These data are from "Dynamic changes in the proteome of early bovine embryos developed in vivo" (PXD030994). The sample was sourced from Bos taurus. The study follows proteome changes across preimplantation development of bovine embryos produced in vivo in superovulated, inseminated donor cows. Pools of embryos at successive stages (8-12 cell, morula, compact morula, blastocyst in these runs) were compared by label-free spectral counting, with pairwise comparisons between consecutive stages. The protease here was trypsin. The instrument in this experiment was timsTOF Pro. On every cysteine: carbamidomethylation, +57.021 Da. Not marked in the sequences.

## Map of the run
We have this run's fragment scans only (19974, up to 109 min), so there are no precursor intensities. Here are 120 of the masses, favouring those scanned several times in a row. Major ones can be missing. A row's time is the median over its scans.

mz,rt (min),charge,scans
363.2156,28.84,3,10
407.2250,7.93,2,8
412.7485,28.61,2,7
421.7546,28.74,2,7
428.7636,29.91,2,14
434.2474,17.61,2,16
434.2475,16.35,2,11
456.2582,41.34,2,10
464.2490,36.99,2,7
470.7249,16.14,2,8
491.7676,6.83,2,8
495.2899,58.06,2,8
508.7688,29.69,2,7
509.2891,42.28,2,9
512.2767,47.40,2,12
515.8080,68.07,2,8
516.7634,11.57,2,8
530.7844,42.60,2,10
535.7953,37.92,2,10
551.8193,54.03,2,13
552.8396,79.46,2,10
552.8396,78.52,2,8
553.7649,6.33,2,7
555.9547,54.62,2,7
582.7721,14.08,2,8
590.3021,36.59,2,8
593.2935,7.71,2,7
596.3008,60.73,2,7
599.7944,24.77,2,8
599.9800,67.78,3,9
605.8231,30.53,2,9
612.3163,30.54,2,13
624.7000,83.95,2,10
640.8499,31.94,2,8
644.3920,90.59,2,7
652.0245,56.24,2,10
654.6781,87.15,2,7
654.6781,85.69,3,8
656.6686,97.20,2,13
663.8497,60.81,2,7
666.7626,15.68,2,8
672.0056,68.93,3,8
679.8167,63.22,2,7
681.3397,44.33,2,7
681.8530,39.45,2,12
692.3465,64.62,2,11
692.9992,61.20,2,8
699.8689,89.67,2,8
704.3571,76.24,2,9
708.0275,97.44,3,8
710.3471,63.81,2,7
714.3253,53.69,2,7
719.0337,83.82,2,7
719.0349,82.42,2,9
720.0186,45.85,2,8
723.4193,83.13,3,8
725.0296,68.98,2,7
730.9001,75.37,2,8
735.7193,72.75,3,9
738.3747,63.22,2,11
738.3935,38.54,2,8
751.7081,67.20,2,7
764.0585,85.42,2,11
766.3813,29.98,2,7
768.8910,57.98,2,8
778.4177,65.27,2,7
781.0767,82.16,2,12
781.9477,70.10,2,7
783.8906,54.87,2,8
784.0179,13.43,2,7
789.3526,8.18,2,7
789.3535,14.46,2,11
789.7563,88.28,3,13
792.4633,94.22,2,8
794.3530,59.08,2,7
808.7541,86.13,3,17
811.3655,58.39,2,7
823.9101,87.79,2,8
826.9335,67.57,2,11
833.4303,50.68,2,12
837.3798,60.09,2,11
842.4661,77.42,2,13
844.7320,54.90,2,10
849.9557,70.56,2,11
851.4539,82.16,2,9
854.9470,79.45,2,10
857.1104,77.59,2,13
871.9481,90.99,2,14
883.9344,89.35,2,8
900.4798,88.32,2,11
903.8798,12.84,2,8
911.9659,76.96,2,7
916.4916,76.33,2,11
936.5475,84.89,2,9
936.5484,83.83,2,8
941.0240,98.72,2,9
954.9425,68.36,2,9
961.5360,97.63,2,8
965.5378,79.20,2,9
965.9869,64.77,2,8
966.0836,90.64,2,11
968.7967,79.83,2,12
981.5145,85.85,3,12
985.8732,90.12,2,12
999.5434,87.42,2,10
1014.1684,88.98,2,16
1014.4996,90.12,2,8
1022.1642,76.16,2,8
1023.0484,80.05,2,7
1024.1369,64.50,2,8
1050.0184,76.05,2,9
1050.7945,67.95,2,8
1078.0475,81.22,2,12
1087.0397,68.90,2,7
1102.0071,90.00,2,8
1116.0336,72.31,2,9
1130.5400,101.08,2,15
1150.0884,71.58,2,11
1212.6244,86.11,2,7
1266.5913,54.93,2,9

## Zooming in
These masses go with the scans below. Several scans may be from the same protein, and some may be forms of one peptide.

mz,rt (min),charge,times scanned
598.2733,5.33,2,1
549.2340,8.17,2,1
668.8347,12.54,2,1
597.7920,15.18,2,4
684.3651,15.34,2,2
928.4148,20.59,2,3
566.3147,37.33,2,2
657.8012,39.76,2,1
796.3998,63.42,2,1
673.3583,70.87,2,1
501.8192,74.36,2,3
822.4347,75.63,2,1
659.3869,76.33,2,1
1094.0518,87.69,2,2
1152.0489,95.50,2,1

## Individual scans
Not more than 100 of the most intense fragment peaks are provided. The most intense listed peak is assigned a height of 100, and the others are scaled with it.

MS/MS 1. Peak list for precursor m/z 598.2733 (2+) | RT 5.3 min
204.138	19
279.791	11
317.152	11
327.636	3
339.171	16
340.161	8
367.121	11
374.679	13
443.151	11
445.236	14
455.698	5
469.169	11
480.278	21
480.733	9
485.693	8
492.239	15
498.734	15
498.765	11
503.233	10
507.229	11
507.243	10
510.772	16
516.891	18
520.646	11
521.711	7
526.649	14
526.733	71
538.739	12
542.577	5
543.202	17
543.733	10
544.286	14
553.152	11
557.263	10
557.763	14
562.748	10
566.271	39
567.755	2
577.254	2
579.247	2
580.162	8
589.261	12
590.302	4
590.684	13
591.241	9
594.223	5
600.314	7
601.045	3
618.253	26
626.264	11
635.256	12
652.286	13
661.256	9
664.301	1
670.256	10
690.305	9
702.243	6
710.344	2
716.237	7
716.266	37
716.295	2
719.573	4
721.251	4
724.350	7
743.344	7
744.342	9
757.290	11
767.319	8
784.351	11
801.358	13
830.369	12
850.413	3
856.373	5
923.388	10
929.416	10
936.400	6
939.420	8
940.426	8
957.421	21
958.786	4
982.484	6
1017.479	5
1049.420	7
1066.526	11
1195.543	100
Peak identities: 204.14 = y2, 340.16 = b3, 480.28 = y4, 538.74 = y10-H2O 2+, 566.27 = parent-CH4SO 2+, 589.26 = parent-H2O 2+, 716.27 = b7, 856.37 = y8, 939.42 = y9-H2O, 940.43 = y9-NH3, 957.42 = y9, 1049.42 = b10
Top hit: THTM[Oxidation]GGDLYGK
ID confidence: very high, 99%

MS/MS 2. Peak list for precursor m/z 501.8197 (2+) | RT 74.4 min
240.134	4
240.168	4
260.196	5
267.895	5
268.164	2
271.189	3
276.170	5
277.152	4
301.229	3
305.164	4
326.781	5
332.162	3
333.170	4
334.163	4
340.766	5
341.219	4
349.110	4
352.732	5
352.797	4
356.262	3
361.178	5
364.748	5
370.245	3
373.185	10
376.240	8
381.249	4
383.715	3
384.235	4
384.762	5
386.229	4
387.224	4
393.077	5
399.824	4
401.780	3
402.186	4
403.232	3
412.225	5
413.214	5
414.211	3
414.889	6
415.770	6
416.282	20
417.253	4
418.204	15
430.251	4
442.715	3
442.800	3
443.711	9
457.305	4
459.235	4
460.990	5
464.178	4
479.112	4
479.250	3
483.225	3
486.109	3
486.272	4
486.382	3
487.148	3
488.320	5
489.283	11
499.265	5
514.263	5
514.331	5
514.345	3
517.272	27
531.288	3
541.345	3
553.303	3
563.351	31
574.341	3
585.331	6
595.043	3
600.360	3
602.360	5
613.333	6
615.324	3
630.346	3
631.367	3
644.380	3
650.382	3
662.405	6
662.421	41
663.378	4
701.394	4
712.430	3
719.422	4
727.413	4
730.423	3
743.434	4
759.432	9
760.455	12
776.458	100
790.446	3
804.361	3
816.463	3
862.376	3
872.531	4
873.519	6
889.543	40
Peak identities: 260.20 = y2, 341.22 = b3, 403.23 = int VFGV, 416.28 = y4, 418.20 = int NVFG, 563.35 = y5, 644.38 = b6, 662.42 = y6, 743.43 = b7, 759.43 = y7-NH3, 776.46 = y7, 872.53 = y8-NH3, 889.54 = y8
Top hit: ILNVFGVIK
ID confidence: very high, 99%

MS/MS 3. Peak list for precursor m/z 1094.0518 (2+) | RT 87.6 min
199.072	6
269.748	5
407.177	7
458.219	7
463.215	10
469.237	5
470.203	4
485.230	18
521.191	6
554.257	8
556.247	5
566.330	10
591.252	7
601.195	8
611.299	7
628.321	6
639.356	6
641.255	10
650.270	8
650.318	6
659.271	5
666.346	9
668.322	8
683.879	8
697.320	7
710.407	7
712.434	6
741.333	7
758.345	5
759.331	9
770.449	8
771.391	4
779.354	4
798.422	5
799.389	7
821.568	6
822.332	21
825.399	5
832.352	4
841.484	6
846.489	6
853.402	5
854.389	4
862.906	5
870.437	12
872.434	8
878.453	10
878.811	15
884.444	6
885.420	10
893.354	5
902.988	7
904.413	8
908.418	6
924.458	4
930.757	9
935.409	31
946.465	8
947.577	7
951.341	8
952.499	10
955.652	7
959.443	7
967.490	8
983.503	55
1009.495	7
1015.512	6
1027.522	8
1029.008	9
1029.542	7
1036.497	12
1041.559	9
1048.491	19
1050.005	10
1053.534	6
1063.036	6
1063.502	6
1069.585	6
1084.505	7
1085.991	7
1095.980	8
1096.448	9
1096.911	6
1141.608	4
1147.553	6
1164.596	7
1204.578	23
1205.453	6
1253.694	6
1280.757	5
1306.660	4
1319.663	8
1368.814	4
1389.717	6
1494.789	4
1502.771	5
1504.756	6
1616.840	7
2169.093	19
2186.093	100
Peak identities: 485.23 = b5, 554.26 = b6-H2O, 641.26 = y5-H2O, 650.32 = y11-H2O 2+, 659.27 = y5, 668.32 = b7-NH3, 771.39 = a8, 799.39 = b8, 822.33 = y6, 853.40 = b9-NH3, 870.44 = b9, 935.41 = y7, 983.50 = b10, 1048.49 = y8, 1147.55 = y9, 1204.58 = y10, 1502.77 = y13
Top hit: VANAESLNAIGVLIYM[Oxidation]DYSK
ID confidence: very high, 99%

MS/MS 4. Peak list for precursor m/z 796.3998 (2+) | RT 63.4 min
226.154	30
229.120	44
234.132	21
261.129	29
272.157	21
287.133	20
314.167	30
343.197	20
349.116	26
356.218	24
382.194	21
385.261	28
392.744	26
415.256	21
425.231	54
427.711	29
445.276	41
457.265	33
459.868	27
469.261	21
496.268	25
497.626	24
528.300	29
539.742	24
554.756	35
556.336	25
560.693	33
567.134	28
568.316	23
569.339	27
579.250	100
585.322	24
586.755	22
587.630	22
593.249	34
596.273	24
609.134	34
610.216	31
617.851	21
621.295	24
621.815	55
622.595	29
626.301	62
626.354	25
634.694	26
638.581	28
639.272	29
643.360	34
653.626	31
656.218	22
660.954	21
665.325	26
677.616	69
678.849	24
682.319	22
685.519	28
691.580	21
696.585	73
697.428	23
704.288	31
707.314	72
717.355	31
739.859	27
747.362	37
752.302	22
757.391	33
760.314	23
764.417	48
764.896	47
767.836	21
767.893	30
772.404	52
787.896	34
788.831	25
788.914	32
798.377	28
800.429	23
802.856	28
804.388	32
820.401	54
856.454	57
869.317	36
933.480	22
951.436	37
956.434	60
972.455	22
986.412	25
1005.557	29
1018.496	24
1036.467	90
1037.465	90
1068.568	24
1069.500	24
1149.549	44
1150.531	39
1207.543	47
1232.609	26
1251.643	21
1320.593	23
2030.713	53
Peak identities: 229.12 = b2, 425.23 = b4-H2O, 556.34 = b5, 579.25 = y5, 643.36 = b6, 707.31 = y6, 772.40 = b7, 787.90 = parent-NH3 2+, 820.40 = y7, 1036.47 = y9, 1037.47 = y9 isotope, 1149.55 = y10, 1232.61 = y11-H2O
Top hit: VELTLSELQDM[Oxidation]AAR
ID confidence: very high, 99%

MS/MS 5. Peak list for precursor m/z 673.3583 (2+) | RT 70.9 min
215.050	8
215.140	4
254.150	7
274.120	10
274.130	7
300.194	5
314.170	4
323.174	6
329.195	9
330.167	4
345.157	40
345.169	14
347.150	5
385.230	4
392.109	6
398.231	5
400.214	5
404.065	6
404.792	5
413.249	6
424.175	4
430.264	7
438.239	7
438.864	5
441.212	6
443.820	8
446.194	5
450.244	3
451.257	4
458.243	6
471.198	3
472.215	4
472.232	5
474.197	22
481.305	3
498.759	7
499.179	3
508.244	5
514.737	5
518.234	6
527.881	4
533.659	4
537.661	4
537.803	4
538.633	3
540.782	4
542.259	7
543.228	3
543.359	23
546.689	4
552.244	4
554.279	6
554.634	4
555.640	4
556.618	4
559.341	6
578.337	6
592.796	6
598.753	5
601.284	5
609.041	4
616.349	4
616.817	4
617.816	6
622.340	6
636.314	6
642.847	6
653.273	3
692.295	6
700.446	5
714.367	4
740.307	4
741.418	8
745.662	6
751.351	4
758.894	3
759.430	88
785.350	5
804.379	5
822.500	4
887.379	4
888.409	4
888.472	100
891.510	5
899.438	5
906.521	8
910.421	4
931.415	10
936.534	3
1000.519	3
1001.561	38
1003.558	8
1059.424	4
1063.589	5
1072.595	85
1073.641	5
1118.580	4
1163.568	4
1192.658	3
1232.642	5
Peak identities: 274.12 = b2, 314.17 = int ALE, 345.16 = b3, 413.25 = y4-NH3, 458.24 = b4, 474.20 = int CALE, 543.36 = y5, 616.82 = y11 2+, 741.42 = y7-H2O, 759.43 = y7, 785.35 = b7-H2O, 888.47 = y8, 1001.56 = y9, 1072.60 = y10, 1232.64 = y11
Top hit: ICALESELAALR
ID confidence: very high, 99%

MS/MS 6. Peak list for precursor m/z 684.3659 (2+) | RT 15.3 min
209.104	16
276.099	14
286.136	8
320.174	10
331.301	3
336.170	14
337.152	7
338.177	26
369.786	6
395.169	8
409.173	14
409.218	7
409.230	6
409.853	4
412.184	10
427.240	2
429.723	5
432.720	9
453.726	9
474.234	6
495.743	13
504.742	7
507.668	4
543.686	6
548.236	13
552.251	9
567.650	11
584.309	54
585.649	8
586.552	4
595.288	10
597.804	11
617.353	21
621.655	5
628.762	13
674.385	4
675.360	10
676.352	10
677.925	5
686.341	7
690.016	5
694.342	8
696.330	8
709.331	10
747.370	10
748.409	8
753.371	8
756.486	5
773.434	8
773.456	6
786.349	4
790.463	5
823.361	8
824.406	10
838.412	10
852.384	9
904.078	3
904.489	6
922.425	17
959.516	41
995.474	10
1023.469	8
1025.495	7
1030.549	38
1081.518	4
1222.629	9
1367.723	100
Peak identities: 320.17 = b3-H2O, 338.18 = b3, 395.17 = int HAGE, 409.22 = b4, 584.31 = y12 2+, 595.29 = b6, 617.35 = y6, 674.39 = y7, 675.36 = parent-H2O 2+, 676.35 = b7-H2O, 694.34 = b7, 773.46 = y8, 838.41 = b9, 959.52 = y10, 1023.47 = b11, 1030.55 = y11, 1367.72 = parent
Top hit: TVHAGEVGSANVVK
ID confidence: very high, 99%

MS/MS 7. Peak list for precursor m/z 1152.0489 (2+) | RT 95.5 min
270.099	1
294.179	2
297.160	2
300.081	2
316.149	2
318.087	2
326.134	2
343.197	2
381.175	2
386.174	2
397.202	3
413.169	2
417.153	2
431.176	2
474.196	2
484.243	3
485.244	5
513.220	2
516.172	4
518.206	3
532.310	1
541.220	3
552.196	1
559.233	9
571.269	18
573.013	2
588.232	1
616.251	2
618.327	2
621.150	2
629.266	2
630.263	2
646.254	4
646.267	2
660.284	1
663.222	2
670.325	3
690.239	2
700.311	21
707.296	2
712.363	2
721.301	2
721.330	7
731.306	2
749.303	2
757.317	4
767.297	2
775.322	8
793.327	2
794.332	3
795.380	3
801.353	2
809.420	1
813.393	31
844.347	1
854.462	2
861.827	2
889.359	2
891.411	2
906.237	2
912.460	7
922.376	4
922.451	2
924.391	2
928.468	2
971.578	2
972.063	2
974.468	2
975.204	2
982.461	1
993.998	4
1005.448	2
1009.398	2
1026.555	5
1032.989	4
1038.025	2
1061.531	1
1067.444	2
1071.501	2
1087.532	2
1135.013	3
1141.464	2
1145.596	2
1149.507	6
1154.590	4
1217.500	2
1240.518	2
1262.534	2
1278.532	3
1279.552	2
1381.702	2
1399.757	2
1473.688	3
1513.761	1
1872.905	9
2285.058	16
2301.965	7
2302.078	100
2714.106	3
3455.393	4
Peak identities: 300.08 = b3-H2O, 316.15 = int DSL, 318.09 = b3, 397.20 = y3, 413.17 = b4-H2O, 431.18 = b4, 484.24 = y4, 541.22 = b5-H2O, 559.23 = b5, 571.27 = y5, 646.27 = b6, 700.31 = y6, 775.32 = b7-H2O, 793.33 = b7, 795.38 = y7-H2O, 813.39 = y7, 912.46 = y8, 922.38 = b8, 928.47 = y16-NH3 2+, 1149.51 = b10, 1154.59 = y10, 1278.53 = b11, 1381.70 = y12, 1473.69 = b13-NH3, 1872.91 = y16
Top hit: DDSLQSFENLELVLESSSYK
ID confidence: very high, 99%

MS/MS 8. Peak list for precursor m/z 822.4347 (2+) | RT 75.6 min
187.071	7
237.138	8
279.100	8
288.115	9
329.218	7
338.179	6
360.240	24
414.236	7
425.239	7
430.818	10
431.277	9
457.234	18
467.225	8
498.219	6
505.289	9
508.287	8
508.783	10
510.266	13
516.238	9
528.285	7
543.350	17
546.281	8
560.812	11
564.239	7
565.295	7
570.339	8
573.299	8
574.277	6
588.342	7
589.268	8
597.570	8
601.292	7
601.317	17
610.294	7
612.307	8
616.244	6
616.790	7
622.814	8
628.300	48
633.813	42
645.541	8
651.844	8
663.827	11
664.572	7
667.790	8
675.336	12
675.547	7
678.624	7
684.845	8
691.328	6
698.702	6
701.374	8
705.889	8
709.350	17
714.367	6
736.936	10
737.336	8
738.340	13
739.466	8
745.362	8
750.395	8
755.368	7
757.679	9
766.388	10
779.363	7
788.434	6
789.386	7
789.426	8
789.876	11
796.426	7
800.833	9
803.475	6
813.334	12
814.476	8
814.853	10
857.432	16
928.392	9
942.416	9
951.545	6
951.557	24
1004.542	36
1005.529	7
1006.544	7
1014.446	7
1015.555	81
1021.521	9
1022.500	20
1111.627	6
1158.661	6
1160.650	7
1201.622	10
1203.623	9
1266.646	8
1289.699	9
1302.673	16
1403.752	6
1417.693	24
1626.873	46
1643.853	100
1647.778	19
Peak identities: 425.24 = b4-H2O, 508.29 = y9 2+, 601.32 = y11 2+, 651.84 = y12 2+, 709.35 = y13 2+, 803.48 = y7, 951.56 = y9-CH4SO, 1015.56 = y9, 1201.62 = y11, 1302.67 = y12, 1417.69 = y13, 1643.85 = parent
Top hit: LLDTGEPDLM[Oxidation]LAALR
ID confidence: high, 90%

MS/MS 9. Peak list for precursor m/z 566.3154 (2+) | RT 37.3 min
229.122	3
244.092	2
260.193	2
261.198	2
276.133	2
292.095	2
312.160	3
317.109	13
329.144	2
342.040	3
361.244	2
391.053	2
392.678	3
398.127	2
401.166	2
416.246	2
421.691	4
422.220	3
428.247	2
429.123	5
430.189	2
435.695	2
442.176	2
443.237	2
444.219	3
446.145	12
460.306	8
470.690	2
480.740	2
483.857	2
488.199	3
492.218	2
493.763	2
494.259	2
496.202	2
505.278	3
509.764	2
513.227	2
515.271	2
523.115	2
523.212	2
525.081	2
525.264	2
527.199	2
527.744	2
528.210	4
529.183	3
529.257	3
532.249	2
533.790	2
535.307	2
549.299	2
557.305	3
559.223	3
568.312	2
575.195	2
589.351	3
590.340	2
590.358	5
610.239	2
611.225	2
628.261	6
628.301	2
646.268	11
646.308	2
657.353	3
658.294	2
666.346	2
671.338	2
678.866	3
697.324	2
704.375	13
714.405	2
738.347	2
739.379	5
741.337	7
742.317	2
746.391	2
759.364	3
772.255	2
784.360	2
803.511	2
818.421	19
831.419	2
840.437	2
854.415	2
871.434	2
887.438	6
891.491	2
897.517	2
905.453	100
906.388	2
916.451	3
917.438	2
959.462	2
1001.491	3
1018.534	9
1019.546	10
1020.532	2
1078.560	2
Peak identities: 260.19 = y2, 317.11 = int SND, 361.24 = y3, 428.25 = b4, 430.19 = int LSND, 444.22 = y8-H2O 2+, 446.15 = int SNDE, 460.31 = y4, 509.76 = y9 2+, 525.26 = b5-H2O, 557.31 = parent-H2O 2+, 589.35 = y5, 704.38 = y6, 818.42 = y7, 854.42 = b8-H2O, 887.44 = y8-H2O, 905.45 = y8, 1001.49 = y9-NH3, 1018.53 = y9, 1019.55 = y9 isotope
Top hit: LLSNDEVTIK
ID confidence: very high, 99%

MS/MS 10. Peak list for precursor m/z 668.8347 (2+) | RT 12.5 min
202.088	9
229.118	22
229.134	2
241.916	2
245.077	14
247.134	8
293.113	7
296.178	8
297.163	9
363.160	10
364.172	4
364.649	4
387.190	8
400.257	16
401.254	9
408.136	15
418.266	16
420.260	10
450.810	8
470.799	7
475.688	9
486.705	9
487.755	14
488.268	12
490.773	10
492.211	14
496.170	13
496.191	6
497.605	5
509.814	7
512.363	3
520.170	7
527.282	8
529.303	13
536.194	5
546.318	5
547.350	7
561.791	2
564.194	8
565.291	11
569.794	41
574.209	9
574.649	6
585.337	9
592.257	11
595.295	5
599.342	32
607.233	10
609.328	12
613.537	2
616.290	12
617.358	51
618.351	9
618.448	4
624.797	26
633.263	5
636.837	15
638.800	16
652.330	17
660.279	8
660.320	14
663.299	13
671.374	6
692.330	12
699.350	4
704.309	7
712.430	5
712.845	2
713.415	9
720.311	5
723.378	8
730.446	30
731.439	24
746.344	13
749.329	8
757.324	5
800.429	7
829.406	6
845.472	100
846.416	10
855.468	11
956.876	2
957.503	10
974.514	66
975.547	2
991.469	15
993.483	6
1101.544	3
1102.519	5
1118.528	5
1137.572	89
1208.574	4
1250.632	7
Peak identities: 363.16 = b3, 487.76 = y8 2+, 492.21 = b4, 624.80 = y10-NH3 2+, 660.32 = parent-NH3 2+, 845.47 = y7, 974.51 = y8, 1137.57 = y9
Top hit: AQYEEIANRSR
ID confidence: low, 45%

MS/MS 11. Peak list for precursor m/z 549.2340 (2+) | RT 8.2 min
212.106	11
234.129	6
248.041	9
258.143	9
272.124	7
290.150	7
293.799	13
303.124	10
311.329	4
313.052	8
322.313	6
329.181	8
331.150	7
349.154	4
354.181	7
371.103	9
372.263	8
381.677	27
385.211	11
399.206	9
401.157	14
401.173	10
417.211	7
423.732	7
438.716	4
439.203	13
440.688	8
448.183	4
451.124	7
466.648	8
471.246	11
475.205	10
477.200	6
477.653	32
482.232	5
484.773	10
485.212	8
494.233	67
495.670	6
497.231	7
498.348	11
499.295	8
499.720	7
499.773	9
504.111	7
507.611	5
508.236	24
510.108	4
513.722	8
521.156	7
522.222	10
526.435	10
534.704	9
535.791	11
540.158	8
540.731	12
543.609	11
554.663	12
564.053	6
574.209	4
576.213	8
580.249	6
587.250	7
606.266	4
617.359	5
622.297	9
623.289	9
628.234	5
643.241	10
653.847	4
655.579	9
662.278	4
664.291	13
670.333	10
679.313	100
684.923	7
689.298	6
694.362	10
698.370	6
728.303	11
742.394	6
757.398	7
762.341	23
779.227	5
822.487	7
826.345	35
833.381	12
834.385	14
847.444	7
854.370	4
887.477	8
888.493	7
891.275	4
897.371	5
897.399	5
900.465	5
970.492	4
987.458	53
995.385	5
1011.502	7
Peak identities: 272.12 = b3, 290.15 = y2, 331.15 = y6-H2O 2+, 401.16 = b4-H2O, 440.69 = y8-NH3 2+, 448.18 = int QGFD, 477.20 = y4-NH3, 494.23 = y4, 540.73 = parent-NH3 2+, 622.30 = y5, 643.24 = b7-H2O, 662.28 = y6-NH3, 679.31 = y6, 826.35 = y7, 897.40 = y8
Top hit: EAAM[Oxidation]GQGFDR
ID confidence: very high, 99%

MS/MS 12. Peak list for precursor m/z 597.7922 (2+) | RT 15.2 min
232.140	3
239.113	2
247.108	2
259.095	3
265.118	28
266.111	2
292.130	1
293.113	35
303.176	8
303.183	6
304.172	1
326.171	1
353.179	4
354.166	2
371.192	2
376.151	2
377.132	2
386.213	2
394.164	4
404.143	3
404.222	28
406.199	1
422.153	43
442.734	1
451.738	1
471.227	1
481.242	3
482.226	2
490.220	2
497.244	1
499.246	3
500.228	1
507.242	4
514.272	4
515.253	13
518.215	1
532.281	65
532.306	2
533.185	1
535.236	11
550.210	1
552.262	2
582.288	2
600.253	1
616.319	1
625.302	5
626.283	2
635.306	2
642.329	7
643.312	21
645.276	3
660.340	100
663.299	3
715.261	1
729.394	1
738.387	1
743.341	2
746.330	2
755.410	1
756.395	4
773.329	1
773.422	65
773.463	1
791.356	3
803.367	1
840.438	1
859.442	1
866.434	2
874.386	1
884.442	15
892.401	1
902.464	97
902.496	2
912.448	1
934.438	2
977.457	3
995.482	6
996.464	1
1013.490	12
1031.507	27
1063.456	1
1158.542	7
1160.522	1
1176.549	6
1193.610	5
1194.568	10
Peak identities: 232.14 = y2, 265.12 = a2, 293.11 = b2, 303.18 = y3, 353.18 = int ELQ-H2O, 371.19 = int ELQ, 386.21 = y4-H2O, 394.16 = a3, 404.14 = b3-H2O, 404.22 = y4, 422.15 = b3, 442.73 = y8-H2O 2+, 451.74 = y8 2+, 499.25 = int ELQQ, 507.24 = a4, 514.27 = y5-H2O, 515.25 = y5-NH3, 532.28 = y5, 535.24 = b4, 642.33 = y6-H2O, 643.31 = y6-NH3, 660.34 = y6, 663.30 = b5, 755.41 = y7-H2O, 756.40 = y7-NH3, 773.42 = y7, 791.36 = b6, 874.39 = b7-H2O, 892.40 = b7, 902.46 = y8, 1013.49 = y9-H2O, 1031.51 = y9, 1194.57 = parent
Top hit: YEELQQTAGR
ID confidence: very high, 99%

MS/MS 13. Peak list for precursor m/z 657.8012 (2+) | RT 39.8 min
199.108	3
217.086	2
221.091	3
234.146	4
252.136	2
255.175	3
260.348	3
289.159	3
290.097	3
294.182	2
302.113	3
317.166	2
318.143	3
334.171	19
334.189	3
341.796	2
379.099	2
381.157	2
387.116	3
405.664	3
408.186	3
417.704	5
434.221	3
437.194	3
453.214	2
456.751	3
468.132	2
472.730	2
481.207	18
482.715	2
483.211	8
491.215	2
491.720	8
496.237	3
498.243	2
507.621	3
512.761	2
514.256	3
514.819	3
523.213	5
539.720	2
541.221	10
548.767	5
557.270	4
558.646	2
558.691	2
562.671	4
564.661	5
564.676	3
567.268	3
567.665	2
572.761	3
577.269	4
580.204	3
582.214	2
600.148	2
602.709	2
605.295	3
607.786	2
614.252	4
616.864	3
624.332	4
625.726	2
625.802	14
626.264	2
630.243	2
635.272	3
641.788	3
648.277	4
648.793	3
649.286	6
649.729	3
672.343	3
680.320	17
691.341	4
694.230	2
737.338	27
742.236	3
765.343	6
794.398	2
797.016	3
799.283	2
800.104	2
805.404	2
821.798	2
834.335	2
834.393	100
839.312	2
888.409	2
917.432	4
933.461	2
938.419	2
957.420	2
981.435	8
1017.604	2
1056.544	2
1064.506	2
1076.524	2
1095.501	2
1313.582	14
Peak identities: 221.09 = b2, 290.10 = int SSD, 294.18 = y2, 302.11 = int M[Oxidation]PG, 318.14 = int GLM[Oxidation], 334.17 = b3, 417.70 = y8 2+, 453.21 = a4, 481.21 = b4, 482.72 = y9-NH3 2+, 491.22 = y9 2+, 496.24 = y4, 541.22 = int PGPSSD, 567.27 = y11-H2O 2+, 625.80 = parent-CH4SO 2+, 635.27 = b6, 648.79 = parent-H2O 2+, 649.29 = parent-NH3 2+, 680.32 = y6, 737.34 = y7, 834.39 = y8, 888.41 = b9-H2O, 917.43 = y9-CH4SO, 957.42 = b10-CH4SO, 981.44 = y9, 1076.52 = y10-H2O
Top hit: YGLM[Oxidation]PGPSSDFK
ID confidence: very high, 99%

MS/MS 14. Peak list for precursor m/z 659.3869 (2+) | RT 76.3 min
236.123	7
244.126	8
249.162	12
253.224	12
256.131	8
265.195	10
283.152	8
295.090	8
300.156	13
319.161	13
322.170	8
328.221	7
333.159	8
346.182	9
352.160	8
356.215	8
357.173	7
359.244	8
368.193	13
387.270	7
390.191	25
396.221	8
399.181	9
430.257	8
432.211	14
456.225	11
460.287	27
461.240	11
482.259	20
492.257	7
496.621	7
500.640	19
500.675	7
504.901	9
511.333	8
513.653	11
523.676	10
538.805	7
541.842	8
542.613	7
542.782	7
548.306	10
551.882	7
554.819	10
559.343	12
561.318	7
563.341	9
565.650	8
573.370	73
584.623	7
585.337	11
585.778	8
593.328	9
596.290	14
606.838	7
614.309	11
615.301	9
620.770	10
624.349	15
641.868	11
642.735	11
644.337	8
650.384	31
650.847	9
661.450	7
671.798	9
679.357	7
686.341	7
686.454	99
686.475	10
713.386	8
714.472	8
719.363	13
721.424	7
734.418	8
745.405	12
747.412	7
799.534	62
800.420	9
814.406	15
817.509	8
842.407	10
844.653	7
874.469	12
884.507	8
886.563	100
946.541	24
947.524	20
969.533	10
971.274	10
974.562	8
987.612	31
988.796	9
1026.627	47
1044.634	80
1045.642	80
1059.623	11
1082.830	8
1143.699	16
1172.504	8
Peak identities: 244.13 = int SVG, 256.13 = b3-H2O, 328.22 = int LLT, 359.24 = y3, 432.21 = b5, 460.29 = y4, 563.34 = y11-H2O 2+, 573.37 = y5, 614.31 = b7-H2O, 650.38 = parent-H2O 2+, 686.45 = y6, 745.41 = b8, 799.53 = y7, 886.56 = y8, 987.61 = y9, 1026.63 = y10-H2O, 1044.63 = y10, 1045.64 = y10 isotope, 1143.70 = y11
Top hit: SSVGTSLLLTLAR
ID confidence: very high, 99%

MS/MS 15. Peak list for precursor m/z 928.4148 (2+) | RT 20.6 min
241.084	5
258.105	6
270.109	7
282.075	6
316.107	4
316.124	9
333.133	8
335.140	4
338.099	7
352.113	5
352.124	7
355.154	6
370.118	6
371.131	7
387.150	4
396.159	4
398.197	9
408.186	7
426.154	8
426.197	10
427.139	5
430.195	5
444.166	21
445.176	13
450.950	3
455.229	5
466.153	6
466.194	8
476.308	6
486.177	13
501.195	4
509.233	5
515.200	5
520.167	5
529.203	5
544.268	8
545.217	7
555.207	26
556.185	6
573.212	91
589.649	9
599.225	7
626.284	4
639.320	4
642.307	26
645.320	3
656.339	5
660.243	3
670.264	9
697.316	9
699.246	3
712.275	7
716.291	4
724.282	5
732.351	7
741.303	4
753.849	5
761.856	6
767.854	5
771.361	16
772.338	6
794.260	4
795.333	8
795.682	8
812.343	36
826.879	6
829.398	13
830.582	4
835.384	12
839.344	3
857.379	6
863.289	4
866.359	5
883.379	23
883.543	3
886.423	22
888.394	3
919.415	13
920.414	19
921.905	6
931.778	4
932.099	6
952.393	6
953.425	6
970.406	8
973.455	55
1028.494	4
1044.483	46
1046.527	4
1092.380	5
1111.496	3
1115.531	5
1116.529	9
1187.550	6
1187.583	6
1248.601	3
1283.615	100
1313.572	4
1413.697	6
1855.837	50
Peak identities: 258.11 = int EQ, 387.15 = int EQE, 426.15 = b4-H2O, 426.20 = int QEPA, 427.14 = b4-NH3, 444.17 = b4, 544.27 = y6, 545.22 = a5, 555.21 = b5-H2O, 556.19 = b5-NH3, 573.21 = b5, 642.31 = y15 2+, 645.32 = y7, 670.26 = b6, 724.28 = b7-NH3, 732.35 = y8, 741.30 = b7, 761.86 = y17-H2O 2+, 812.34 = b8, 826.88 = y18-NH3 2+, 829.40 = y9, 835.38 = y18 2+, 866.36 = b9-NH3, 883.38 = b9, 886.42 = y10, 919.42 = parent-H2O 2+, 952.39 = b10-H2O, 970.41 = b10, 973.46 = y11, 1044.48 = y12, 1115.53 = y13, 1283.62 = y15
Top hit: DAEQEPAAASGPSTGGDAPK
ID confidence: very high, 99%

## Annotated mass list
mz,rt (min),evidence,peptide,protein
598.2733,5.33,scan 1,THTM[Oxidation]GGDLYGK,KIF2C
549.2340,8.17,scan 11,EAAM[Oxidation]GQGFDR,CPT2
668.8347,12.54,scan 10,AQYEEIANRSR (only a guess),"KRT5 of Homo sapiens (or a close relative), a contaminant, if the peptide is right"
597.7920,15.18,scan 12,YEELQQTAGR,"KRT5 of Homo sapiens (or a close relative), a contaminant"
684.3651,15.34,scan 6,TVHAGEVGSANVVK,ADA
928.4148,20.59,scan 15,DAEQEPAAASGPSTGGDAPK,BASP1
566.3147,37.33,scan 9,LLSNDEVTIK,TFG
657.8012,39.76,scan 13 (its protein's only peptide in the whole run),YGLM[Oxidation]PGPSSDFK,ZBTB10 (rests on one peptide)
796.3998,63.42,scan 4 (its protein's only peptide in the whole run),VELTLSELQDM[Oxidation]AAR,PPP1R13B (rests on one peptide)
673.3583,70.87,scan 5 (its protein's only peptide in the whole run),ICALESELAALR,MTFR1 (rests on one peptide)
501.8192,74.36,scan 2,ILNVFGVIK,TFRC
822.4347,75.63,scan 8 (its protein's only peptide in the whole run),LLDTGEPDLM[Oxidation]LAALR,UNC45A (rests on one peptide)
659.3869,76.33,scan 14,SSVGTSLLLTLAR,TFRC
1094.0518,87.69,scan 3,VANAESLNAIGVLIYM[Oxidation]DYSK,TFRC
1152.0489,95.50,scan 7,DDSLQSFENLELVLESSSYK,NLRP14

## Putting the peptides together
- Scans 2, 3 and 14: 3 peptides of Transferrin receptor protein 1 (TFRC, A0AAA9U1C1). These scans cover residues 314-333, 432-440 and 465-477 of its 806 residues.